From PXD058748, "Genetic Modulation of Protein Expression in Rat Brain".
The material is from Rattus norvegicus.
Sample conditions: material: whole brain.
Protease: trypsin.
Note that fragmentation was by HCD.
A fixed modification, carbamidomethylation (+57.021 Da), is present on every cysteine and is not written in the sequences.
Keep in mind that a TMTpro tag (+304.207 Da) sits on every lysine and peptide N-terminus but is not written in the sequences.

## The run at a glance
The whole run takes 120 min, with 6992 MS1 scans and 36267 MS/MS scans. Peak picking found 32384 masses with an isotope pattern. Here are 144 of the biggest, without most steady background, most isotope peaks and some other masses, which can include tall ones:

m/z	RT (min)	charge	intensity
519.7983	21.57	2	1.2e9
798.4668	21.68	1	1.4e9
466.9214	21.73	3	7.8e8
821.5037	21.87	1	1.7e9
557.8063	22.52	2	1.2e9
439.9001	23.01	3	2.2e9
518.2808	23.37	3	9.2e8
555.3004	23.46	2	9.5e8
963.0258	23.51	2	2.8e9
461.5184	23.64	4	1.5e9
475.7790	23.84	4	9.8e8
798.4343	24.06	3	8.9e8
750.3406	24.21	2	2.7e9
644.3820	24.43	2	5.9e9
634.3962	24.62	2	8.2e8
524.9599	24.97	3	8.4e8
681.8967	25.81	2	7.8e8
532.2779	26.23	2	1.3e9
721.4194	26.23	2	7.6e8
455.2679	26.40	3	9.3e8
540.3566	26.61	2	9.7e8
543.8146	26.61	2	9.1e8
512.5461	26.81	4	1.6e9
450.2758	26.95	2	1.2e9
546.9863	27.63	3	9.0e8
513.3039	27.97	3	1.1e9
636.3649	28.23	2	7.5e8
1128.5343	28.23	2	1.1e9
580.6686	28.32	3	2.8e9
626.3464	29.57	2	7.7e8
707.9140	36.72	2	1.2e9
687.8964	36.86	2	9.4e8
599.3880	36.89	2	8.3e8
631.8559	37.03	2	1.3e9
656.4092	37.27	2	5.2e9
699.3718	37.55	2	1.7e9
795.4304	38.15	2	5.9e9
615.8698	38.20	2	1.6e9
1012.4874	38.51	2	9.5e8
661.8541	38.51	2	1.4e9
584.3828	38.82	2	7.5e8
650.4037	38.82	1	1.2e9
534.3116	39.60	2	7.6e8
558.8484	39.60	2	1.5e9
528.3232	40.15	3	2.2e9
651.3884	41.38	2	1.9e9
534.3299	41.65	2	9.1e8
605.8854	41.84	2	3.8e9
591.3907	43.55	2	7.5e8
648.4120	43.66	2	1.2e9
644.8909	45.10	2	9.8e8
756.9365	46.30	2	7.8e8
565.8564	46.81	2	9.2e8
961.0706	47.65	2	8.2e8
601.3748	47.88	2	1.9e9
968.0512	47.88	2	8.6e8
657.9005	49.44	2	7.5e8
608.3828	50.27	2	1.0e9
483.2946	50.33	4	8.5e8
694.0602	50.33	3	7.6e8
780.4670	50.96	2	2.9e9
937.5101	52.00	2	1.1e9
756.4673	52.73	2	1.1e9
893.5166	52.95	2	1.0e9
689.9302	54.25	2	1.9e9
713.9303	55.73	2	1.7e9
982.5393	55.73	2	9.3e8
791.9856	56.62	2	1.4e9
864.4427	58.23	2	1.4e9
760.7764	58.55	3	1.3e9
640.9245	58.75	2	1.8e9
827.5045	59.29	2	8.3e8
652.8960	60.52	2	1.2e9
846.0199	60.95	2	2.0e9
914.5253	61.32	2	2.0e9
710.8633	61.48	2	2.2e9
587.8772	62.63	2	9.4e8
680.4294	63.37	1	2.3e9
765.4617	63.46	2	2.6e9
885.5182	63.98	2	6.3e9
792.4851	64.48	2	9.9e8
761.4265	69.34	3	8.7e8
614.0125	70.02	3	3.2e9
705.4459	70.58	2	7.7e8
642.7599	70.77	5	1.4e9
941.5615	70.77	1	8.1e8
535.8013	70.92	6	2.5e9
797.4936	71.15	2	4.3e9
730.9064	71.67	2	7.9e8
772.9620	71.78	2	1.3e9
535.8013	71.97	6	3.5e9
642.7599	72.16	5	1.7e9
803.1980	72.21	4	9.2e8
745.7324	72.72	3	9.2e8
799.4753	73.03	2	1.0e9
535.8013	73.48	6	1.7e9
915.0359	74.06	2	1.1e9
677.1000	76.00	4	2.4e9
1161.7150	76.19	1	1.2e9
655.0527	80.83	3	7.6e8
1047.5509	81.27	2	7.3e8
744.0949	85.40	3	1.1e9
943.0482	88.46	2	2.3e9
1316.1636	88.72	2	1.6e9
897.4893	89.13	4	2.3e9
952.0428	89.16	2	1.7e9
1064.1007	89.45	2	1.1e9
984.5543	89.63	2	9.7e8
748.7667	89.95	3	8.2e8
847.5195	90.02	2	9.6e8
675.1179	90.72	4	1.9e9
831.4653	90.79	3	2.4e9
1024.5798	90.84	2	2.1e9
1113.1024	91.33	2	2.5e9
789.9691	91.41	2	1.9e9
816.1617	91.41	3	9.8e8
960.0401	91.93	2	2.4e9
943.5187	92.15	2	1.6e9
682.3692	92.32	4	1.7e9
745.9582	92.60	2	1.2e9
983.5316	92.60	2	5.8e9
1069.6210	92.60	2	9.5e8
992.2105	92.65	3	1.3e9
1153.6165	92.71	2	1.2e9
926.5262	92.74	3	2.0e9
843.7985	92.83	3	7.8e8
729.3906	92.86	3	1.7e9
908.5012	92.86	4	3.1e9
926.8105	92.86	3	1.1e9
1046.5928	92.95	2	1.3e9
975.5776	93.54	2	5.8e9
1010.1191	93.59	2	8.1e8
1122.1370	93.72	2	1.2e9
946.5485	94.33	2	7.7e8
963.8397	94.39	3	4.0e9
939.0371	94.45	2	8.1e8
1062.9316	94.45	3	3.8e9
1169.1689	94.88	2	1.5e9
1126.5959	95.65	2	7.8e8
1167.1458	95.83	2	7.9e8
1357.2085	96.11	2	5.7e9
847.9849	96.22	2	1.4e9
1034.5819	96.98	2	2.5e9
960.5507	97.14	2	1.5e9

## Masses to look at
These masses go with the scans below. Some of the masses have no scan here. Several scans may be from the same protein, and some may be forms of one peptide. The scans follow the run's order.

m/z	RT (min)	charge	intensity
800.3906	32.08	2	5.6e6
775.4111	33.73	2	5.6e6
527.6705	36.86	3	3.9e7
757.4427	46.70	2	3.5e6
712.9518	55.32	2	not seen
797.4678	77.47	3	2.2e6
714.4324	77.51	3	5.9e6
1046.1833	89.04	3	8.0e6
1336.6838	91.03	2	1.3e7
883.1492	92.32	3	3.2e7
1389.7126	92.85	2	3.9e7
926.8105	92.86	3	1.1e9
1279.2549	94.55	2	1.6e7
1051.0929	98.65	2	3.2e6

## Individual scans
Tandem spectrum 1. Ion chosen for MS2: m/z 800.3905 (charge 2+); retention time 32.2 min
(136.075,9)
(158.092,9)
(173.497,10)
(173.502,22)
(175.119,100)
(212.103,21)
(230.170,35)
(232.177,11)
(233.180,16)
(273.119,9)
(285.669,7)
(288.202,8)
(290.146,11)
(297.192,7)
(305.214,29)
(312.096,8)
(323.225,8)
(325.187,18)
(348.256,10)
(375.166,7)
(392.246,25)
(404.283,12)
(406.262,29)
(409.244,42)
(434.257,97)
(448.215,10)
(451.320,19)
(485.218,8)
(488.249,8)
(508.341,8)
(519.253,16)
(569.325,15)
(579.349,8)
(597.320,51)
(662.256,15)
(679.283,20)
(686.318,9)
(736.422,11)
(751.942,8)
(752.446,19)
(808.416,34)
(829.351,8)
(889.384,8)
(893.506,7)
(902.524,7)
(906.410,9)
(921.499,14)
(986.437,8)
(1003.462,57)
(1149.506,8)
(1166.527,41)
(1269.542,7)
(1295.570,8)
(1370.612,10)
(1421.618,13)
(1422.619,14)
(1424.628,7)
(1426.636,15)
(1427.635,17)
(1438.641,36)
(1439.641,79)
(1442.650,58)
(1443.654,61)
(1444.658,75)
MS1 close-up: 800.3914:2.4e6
Marked peaks:
175.119: y1
290.146: y2
448.215: y4
519.253: y5
679.283: y6
906.410: y8
1003.462: y9
1166.527: y10
434.257: b1
597.320: b2
808.416: b4
921.499: b5
158.092: y1-NH3
273.119: y2-NH3
662.256: y6-NH3
889.384: y8-NH3
986.437: y9-NH3
1149.506: y10-NH3
406.262: a1
569.325: a2
893.506: a5
212.103: internal PN
325.187: internal PNI
375.166: internal YPN
485.218: internal PNIC
488.249: internal YPNI
136.075: imm Y
305.214: intact tag
Rank 1: EYPNICAGTDR, 99%
From: Uridine phosphorylase (Upp1, Q499V1)

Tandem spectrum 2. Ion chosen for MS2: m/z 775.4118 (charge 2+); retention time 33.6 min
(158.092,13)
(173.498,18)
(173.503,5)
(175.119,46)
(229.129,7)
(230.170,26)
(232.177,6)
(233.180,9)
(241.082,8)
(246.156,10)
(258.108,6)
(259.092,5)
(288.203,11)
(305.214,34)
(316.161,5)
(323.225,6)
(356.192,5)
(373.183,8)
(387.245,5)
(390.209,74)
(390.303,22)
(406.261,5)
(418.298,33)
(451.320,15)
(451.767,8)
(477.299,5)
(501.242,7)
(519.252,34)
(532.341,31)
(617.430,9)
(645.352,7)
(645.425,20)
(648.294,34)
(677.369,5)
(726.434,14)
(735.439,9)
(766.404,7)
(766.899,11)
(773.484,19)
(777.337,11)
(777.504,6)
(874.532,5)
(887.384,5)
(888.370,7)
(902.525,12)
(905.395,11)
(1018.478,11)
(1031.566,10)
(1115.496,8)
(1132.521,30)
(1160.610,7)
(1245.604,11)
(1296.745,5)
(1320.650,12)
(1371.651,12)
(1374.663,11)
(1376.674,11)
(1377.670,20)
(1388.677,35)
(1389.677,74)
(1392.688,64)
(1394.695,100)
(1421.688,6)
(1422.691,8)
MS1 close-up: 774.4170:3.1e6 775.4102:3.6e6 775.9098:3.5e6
Marked peaks:
175.119: y1
246.156: y2
390.209: y4
519.252: y5
648.294: y6
777.337: y7
905.395: y8
1018.478: y9
1132.521: y10
418.298: b1
532.341: b2
645.425: b3
773.484: b4
902.525: b5
1031.566: b6
1160.610: b7
158.092: y1-NH3
229.129: y2-NH3
316.161: y3-NH3
373.183: y4-NH3
501.242: y5-H2O
887.384: y8-H2O
888.370: y8-NH3
1115.496: y10-NH3
390.303: a1
617.430: a3
874.532: a5
766.404: parent-H2O(2+)
766.899: parent-NH3(2+)
241.082: internal EE-H2O
258.108: internal QE
259.092: internal EE
356.192: internal NLQ
305.214: intact tag
Rank 1: LNLQEEEGSAR, 99%
From: Ankyrin-3 (Ank3, O70511)

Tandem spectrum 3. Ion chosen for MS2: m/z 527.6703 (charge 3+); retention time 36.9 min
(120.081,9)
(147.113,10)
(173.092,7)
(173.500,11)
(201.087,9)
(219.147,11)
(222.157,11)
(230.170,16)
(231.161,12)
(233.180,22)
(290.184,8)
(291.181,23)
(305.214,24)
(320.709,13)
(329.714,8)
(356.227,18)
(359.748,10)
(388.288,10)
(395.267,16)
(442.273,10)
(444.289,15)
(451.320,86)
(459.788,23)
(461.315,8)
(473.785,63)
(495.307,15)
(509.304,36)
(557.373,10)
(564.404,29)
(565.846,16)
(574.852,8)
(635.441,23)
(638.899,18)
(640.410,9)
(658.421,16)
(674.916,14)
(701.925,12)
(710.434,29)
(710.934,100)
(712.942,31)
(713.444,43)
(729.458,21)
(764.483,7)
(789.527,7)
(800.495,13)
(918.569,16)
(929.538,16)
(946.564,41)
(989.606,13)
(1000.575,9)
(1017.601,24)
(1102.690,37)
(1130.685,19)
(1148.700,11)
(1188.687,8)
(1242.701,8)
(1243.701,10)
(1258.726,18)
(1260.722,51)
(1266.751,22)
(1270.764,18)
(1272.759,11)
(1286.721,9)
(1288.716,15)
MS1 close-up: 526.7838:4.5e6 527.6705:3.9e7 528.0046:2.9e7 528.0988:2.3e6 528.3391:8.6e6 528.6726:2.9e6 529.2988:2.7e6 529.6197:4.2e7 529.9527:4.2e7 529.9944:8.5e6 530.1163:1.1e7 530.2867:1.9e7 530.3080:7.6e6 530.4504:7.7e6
Marked peaks:
451.320: y1
564.404: y2
635.441: y3
764.483: y4
461.315: b1
231.161: b1(2+)
946.564: b6
473.785: b6(2+)
1017.601: b7
509.304: b7(2+)
1130.685: b8
565.846: b8(2+)
557.373: b2-NH3
658.421: b3-NH3
329.714: b3-NH3(2+)
729.458: b4-NH3
800.495: b5-NH3
929.538: b6-NH3
1000.575: b7-NH3
918.569: a6
989.606: a7
1102.690: a8
173.092: internal TA
201.087: internal AE
305.214: intact tag
Rank 1: RITAAEALK, 99%
From: Calcium/calmodulin-dependent protein kinase type II subunit alpha (Camk2a, P11275)

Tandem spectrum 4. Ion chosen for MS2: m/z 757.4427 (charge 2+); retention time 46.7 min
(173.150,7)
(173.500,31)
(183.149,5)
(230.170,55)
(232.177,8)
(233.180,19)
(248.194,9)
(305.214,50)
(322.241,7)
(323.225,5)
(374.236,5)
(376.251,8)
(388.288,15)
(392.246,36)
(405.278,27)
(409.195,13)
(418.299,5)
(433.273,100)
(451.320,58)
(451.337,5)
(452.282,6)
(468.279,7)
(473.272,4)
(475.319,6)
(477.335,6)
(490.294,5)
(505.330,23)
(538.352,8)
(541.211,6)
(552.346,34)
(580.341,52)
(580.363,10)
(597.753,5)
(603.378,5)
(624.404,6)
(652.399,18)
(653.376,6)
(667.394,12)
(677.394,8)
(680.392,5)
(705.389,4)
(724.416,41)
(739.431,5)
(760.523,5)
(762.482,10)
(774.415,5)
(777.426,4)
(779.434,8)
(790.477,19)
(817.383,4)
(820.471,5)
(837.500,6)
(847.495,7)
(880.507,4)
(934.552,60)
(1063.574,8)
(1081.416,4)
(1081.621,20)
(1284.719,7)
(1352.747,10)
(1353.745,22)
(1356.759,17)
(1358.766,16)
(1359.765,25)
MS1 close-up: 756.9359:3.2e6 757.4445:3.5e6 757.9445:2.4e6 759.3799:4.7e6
Marked peaks:
451.320: y1
580.363: y2
667.394: y3
724.416: y4
837.500: y5
934.552: y6
1081.621: y7
433.273: b1
580.341: b2
677.394: b3
790.477: b4
847.495: b5
1063.574: b7
820.471: y5-NH3
405.278: a1
552.346: a2
762.482: a4
305.214: intact tag
Rank 1: QFPIGSEK, 99%
From: Thrombospondin type-1 domain-containing protein 7A (Thsd7a, F1MA97)

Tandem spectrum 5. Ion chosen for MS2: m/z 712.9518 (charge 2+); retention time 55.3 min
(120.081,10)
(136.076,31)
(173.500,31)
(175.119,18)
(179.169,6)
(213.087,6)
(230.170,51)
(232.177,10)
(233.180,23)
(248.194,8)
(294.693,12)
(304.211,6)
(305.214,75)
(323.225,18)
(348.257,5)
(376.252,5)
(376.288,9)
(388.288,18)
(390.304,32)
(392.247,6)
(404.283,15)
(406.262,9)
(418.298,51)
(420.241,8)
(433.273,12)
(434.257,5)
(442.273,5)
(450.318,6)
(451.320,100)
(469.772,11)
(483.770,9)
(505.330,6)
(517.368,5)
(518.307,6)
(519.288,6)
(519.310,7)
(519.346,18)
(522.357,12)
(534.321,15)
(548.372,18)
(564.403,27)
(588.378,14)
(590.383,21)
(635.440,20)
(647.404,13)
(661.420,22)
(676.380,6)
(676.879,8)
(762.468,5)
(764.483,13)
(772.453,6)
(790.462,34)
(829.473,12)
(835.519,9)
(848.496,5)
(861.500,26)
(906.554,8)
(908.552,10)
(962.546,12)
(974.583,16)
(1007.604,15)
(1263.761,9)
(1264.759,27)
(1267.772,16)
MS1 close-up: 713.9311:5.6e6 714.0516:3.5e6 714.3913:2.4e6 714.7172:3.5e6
Relative to scan 3, this peptide measures about 156.10 Da lighter. Shared peaks include scan 3's y1, y2, y3 and y4. Moved by the same mass: scan 3's b6 to 790.462 (b5 here), b7 to 861.500 (b6 here), b8 to 974.583 (b7 here).
Marked peaks:
451.320: y1
564.403: y2
635.440: y3
764.483: y4
835.519: y5
906.554: y6
1007.604: y7
418.298: b1
519.346: b2
590.383: b3
661.420: b4
790.462: b5
861.500: b6
974.583: b7
772.453: b5-H2O
390.304: a1
762.468: a5
305.214: intact tag
Rank 1: ITAAEALK, 90%; or LTAAEALK, 10%
The sequence fits with Ile and with Leu.
From: Calcium/calmodulin-dependent protein kinase type II subunit alpha (Camk2a, P11275)

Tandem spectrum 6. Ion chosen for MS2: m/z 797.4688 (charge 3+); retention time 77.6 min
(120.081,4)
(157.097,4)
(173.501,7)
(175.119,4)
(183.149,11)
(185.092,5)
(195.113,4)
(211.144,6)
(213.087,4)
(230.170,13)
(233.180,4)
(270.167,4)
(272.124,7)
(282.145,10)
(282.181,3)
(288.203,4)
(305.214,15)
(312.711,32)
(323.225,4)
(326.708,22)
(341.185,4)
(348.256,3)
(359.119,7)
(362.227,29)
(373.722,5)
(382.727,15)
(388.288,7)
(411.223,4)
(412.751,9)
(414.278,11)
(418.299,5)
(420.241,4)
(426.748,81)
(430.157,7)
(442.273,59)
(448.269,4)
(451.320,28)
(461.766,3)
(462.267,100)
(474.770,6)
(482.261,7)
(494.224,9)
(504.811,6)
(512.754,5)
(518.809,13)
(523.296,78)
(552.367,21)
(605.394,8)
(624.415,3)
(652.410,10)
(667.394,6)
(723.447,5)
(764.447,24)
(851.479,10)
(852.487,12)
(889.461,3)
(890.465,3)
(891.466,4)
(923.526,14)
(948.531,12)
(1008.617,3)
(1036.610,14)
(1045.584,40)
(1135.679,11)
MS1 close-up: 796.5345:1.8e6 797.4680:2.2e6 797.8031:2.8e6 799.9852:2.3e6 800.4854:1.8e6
Marked peaks:
451.320: y1
552.367: y2
667.394: y3
764.447: y4
382.727: y4(2+)
851.479: y5
948.531: y6
474.770: y6(2+)
1045.584: y7
523.296: y7(2+)
442.273: b1
270.167: b2(2+)
652.410: b3
326.708: b3(2+)
723.447: b4
362.227: b4(2+)
852.487: b5
426.748: b5(2+)
923.526: b6
462.267: b6(2+)
1036.610: b7
518.809: b7(2+)
1135.679: b8
373.722: y4-H2O(2+)
414.278: a1
624.415: a3
1008.617: a7
157.097: internal PS-CO
183.149: internal PL-CO
185.092: internal PS
195.113: internal PP
211.144: internal PL
213.087: internal PD
272.124: internal AEA
282.145: internal PPS
282.181: internal PLA
411.223: internal PLAE
482.261: internal PLAEA
494.224: internal PPSPD
305.214: intact tag
Rank 1: HPLAEALVPIPPSPDTK, 99%
From: Serine/threonine-protein kinase STK11 (Stk11, D4AE59)

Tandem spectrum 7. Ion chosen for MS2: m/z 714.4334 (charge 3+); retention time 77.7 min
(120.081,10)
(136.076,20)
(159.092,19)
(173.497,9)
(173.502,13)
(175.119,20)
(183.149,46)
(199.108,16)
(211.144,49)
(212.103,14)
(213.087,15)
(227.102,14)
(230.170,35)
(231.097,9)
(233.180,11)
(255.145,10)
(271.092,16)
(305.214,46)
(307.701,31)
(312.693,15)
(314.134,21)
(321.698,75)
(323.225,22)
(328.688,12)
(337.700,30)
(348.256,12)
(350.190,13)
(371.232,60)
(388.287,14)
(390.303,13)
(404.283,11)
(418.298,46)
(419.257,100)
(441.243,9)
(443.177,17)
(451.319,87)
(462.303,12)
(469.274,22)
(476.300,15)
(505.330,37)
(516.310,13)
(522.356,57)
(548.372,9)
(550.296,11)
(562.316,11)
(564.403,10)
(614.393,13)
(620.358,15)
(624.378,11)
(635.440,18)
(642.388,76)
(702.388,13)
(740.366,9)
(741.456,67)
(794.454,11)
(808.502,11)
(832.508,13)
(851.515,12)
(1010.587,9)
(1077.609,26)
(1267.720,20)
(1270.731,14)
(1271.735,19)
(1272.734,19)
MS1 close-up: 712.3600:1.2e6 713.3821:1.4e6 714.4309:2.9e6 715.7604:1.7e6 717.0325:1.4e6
Marked peaks:
451.319: y1
522.356: y2
635.440: y3
851.515: y5
1077.609: y7
418.298: b1
505.330: b2
642.388: b3
321.698: b3(2+)
741.456: b4
371.232: b4(2+)
476.300: b6(2+)
624.378: b3-H2O
312.693: b3-H2O(2+)
390.303: a1
614.393: a3
183.149: internal PL-CO
199.108: internal PE-CO
211.144: internal PL
227.102: internal PE
314.134: internal PES
443.177: internal PESE
305.214: intact tag
Rank 1: LSHVPLIPESEIAK, 99%
From: F-box protein 38 (Fbxo38, D3ZIK8)

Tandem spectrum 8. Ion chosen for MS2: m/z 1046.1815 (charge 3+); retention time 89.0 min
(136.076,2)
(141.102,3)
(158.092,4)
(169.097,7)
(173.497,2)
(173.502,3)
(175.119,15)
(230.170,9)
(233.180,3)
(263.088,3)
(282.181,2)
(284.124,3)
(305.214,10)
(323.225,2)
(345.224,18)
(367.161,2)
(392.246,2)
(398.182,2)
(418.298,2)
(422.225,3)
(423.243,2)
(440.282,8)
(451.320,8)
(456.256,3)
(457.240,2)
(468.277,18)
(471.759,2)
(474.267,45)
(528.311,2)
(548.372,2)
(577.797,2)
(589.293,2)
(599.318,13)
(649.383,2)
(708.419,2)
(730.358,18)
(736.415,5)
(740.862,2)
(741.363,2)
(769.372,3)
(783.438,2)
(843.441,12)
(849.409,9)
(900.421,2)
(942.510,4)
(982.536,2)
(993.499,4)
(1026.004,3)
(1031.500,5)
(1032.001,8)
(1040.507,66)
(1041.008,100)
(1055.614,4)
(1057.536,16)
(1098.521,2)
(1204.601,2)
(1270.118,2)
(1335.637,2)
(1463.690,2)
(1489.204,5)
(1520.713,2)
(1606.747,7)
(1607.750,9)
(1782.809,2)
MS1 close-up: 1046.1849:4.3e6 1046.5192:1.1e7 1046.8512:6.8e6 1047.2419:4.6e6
Marked peaks:
175.119: y1
345.224: y3
474.267: y4
589.293: y5
849.409: y7
740.862: y13(2+)
769.372: y14(2+)
1040.507: y20(2+)
468.277: b1
599.318: b2
730.358: b3
843.441: b4
942.510: b5
1057.536: b6
158.092: y1-NH3
456.256: y4-H2O
457.240: y4-NH3
1463.690: y13-NH3
1520.713: y14-NH3
1606.747: y15-H2O
1607.750: y15-NH3
1031.500: y20-H2O(2+)
1032.001: y20-NH3(2+)
440.282: a1
141.102: internal PA-CO
169.097: internal PA
263.088: internal MM
282.181: internal PAI
284.124: internal DPA
136.076: imm Y
305.214: intact tag
741.363: y13(2+) iso1
1041.008: y20(2+) iso1
Rank 1: YMMIVDPAISSSGPAGSYRPYDEGLR, 99%
From: Lysosomal alpha-glucosidase (Gaa, Q6P7A9)

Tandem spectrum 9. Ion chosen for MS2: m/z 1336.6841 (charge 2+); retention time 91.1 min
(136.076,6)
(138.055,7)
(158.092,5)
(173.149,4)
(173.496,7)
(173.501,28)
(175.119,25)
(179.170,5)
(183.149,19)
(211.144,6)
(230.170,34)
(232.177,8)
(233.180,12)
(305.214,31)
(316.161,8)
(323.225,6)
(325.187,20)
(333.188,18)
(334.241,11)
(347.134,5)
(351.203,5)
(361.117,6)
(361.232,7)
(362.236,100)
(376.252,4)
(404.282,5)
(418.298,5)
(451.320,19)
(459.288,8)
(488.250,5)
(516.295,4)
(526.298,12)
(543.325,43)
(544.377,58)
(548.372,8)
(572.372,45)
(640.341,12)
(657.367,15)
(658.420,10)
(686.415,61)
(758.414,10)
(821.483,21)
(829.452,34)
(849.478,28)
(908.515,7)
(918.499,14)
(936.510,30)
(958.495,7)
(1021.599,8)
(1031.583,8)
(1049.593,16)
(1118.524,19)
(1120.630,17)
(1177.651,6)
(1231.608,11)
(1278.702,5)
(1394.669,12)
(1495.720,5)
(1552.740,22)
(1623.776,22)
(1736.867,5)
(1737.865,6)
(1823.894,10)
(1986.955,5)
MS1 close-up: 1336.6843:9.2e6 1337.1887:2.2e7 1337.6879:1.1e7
Marked peaks:
175.119: y1
333.188: y3
543.325: y5
657.367: y6
758.414: y7
829.452: y8
958.495: y9
1118.524: y10
1231.608: y11
1394.669: y12
1495.720: y13
1552.740: y14
1623.776: y15
1736.867: y16
1823.894: y17
1986.955: y18
362.236: b1
459.288: b2
572.372: b3
686.415: b4
849.478: b5
936.510: b6
1049.593: b7
1120.630: b8
1177.651: b9
1278.702: b10
158.092: y1-NH3
316.161: y3-NH3
526.298: y5-NH3
640.341: y6-NH3
918.499: b6-H2O
1031.583: b7-H2O
334.241: a1
544.377: a3
658.420: a4
821.483: a5
908.515: a6
1021.599: a7
183.149: internal PI-CO
211.144: internal PI
325.187: internal PIN
361.117: internal CEA
488.250: internal PINY
136.076: imm Y
305.214: intact tag
1737.865: y16 iso1
Rank 1: GPINYSLAGTYICEATNPIGTR, 99%
From: Nectin-1 (Nectin1, A6J3U6)

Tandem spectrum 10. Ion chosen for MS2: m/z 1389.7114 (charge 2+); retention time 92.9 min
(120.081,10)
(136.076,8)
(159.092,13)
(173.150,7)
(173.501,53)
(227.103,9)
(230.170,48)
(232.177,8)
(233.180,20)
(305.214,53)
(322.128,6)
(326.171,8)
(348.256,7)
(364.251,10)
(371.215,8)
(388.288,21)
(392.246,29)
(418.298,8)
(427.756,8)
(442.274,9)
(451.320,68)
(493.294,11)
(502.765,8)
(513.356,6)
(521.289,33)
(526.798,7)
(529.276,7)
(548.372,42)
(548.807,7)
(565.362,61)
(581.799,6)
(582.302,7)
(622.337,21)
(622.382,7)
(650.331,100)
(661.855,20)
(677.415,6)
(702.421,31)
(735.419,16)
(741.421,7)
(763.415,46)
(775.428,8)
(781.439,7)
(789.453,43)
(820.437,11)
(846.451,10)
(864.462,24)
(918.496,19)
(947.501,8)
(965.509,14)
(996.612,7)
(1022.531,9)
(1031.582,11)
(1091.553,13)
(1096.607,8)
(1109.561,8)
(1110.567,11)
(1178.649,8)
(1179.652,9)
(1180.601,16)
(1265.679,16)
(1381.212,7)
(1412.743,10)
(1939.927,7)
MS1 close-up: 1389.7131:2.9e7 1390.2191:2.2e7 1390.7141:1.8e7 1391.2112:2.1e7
Marked peaks:
451.320: y1
565.362: y2
702.421: y3
789.453: y4
918.496: y5
1031.582: y6
1178.649: y7
1265.679: y8
1412.743: y9
392.246: b1
521.289: b2
650.331: b3
763.415: b4
864.462: b5
965.509: b6
1022.531: b7
1109.561: b8
1180.601: b9
846.451: b5-H2O
947.501: b6-H2O
1091.553: b8-H2O
364.251: a1
493.294: a2
622.337: a3
735.419: a4
1381.212: parent-NH3(2+)
120.081: imm F
159.092: imm W
305.214: intact tag
1110.567: b8 iso1
1179.652: y7 iso1
Rank 1: SEEITTGSAWFSFLESHNK, 99%
From: Astrocytic phosphoprotein PEA-15 (Pea15, Q5U318)

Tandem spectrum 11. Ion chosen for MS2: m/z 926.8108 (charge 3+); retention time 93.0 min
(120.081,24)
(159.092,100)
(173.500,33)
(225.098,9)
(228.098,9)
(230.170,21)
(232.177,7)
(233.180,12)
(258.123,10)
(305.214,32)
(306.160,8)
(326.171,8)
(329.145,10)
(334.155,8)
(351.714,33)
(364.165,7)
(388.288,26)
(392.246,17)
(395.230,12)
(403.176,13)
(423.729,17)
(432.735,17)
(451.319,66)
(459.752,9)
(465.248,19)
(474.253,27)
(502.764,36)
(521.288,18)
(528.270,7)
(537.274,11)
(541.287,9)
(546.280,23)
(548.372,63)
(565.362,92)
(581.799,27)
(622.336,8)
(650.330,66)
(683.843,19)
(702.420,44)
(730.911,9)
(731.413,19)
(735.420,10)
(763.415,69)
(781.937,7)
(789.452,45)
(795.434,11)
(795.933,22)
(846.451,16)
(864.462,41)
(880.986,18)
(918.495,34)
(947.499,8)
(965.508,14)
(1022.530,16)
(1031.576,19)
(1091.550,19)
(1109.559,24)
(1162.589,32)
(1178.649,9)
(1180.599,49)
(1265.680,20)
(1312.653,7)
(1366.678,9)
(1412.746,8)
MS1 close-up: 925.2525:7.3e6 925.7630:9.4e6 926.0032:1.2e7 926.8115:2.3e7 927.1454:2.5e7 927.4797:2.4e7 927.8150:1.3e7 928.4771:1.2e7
The same neutral mass as scan 10, at another charge and at about the same time. Recurring here: scan 10's y2, y3, y4, y5, y6, y7, y8 and y9.
Marked peaks:
451.319: y1
565.362: y2
702.420: y3
351.714: y3(2+)
789.452: y4
395.230: y4(2+)
918.495: y5
459.752: y5(2+)
1031.576: y6
1178.649: y7
1265.680: y8
1412.746: y9
392.246: b1
521.288: b2
650.330: b3
763.415: b4
864.462: b5
965.508: b6
1022.530: b7
1109.559: b8
1180.599: b9
1366.678: b10
846.451: b5-H2O
947.499: b6-H2O
1091.550: b8-H2O
1162.589: b9-H2O
622.336: a3
735.420: a4
225.098: internal SH
258.123: internal AW
306.160: internal WF-CO
334.155: internal WF
120.081: imm F
159.092: imm W
305.214: intact tag
Rank 1: SEEITTGSAWFSFLESHNK, 99%
From: Astrocytic phosphoprotein PEA-15 (Pea15, Q5U318)

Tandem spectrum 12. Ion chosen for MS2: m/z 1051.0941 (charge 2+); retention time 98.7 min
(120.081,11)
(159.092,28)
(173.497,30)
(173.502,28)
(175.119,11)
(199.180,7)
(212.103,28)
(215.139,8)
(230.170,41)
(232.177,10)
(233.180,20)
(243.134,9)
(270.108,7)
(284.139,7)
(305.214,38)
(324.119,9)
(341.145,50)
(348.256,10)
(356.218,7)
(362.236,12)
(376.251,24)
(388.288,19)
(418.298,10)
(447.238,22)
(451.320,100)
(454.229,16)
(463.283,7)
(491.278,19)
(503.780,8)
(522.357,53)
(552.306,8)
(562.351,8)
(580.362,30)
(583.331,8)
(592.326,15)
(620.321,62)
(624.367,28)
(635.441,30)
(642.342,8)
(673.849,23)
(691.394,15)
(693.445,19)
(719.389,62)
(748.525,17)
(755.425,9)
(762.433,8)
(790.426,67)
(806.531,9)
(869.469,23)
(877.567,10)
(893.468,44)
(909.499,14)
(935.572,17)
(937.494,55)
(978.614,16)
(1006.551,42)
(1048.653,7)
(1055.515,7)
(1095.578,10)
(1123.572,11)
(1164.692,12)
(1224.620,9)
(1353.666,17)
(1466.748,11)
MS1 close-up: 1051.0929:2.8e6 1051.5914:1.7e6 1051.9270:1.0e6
Marked peaks:
451.320: y1
522.357: y2
635.441: y3
748.525: y4
877.567: y5
978.614: y6
1164.692: y7
362.236: b1
491.278: b2
620.321: b3
719.389: b4
790.426: b5
937.494: b6
1123.572: b7
1224.620: b8
1353.666: b9
1466.748: b10
463.283: a2
592.326: a3
691.394: a4
762.433: a5
909.499: a6
1095.578: a7
215.139: internal EL-CO
243.134: internal EL
356.218: internal ELL
120.081: imm F
159.092: imm W
305.214: intact tag
Rank 1: GEEVAFWTELLAK, 99%
From: Carboxylesterase 1C (Ces1c, P10959)

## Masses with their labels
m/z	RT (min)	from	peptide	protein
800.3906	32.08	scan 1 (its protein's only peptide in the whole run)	EYPNICAGTDR	Upp1 (rests on one peptide)
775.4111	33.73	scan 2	LNLQEEEGSAR	Ank3
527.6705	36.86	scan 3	RITAAEALK	Camk2a
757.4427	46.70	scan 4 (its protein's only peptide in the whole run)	QFPIGSEK	Thsd7a (rests on one peptide)
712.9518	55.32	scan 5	ITAAEALK	Camk2a
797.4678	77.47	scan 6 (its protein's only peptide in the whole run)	HPLAEALVPIPPSPDTK	Stk11 (rests on one peptide)
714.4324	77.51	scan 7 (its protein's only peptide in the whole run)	LSHVPLIPESEIAK	Fbxo38 (rests on one peptide)
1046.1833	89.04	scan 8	YMMIVDPAISSSGPAGSYRPYDEGLR	Gaa
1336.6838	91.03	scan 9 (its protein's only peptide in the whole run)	GPINYSLAGTYICEATNPIGTR	Nectin1 (rests on one peptide)
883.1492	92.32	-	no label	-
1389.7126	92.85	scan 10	SEEITTGSAWFSFLESHNK	Pea15
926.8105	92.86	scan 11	SEEITTGSAWFSFLESHNK	Pea15
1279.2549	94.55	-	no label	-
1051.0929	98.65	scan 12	GEEVAFWTELLAK	Ces1c

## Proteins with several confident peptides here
- Scans 3 and 5: 2 peptides of Calcium/calmodulin-dependent protein kinase type II subunit alpha (Camk2a, P11275). These scans cover residues 259-267 of its 478 residues.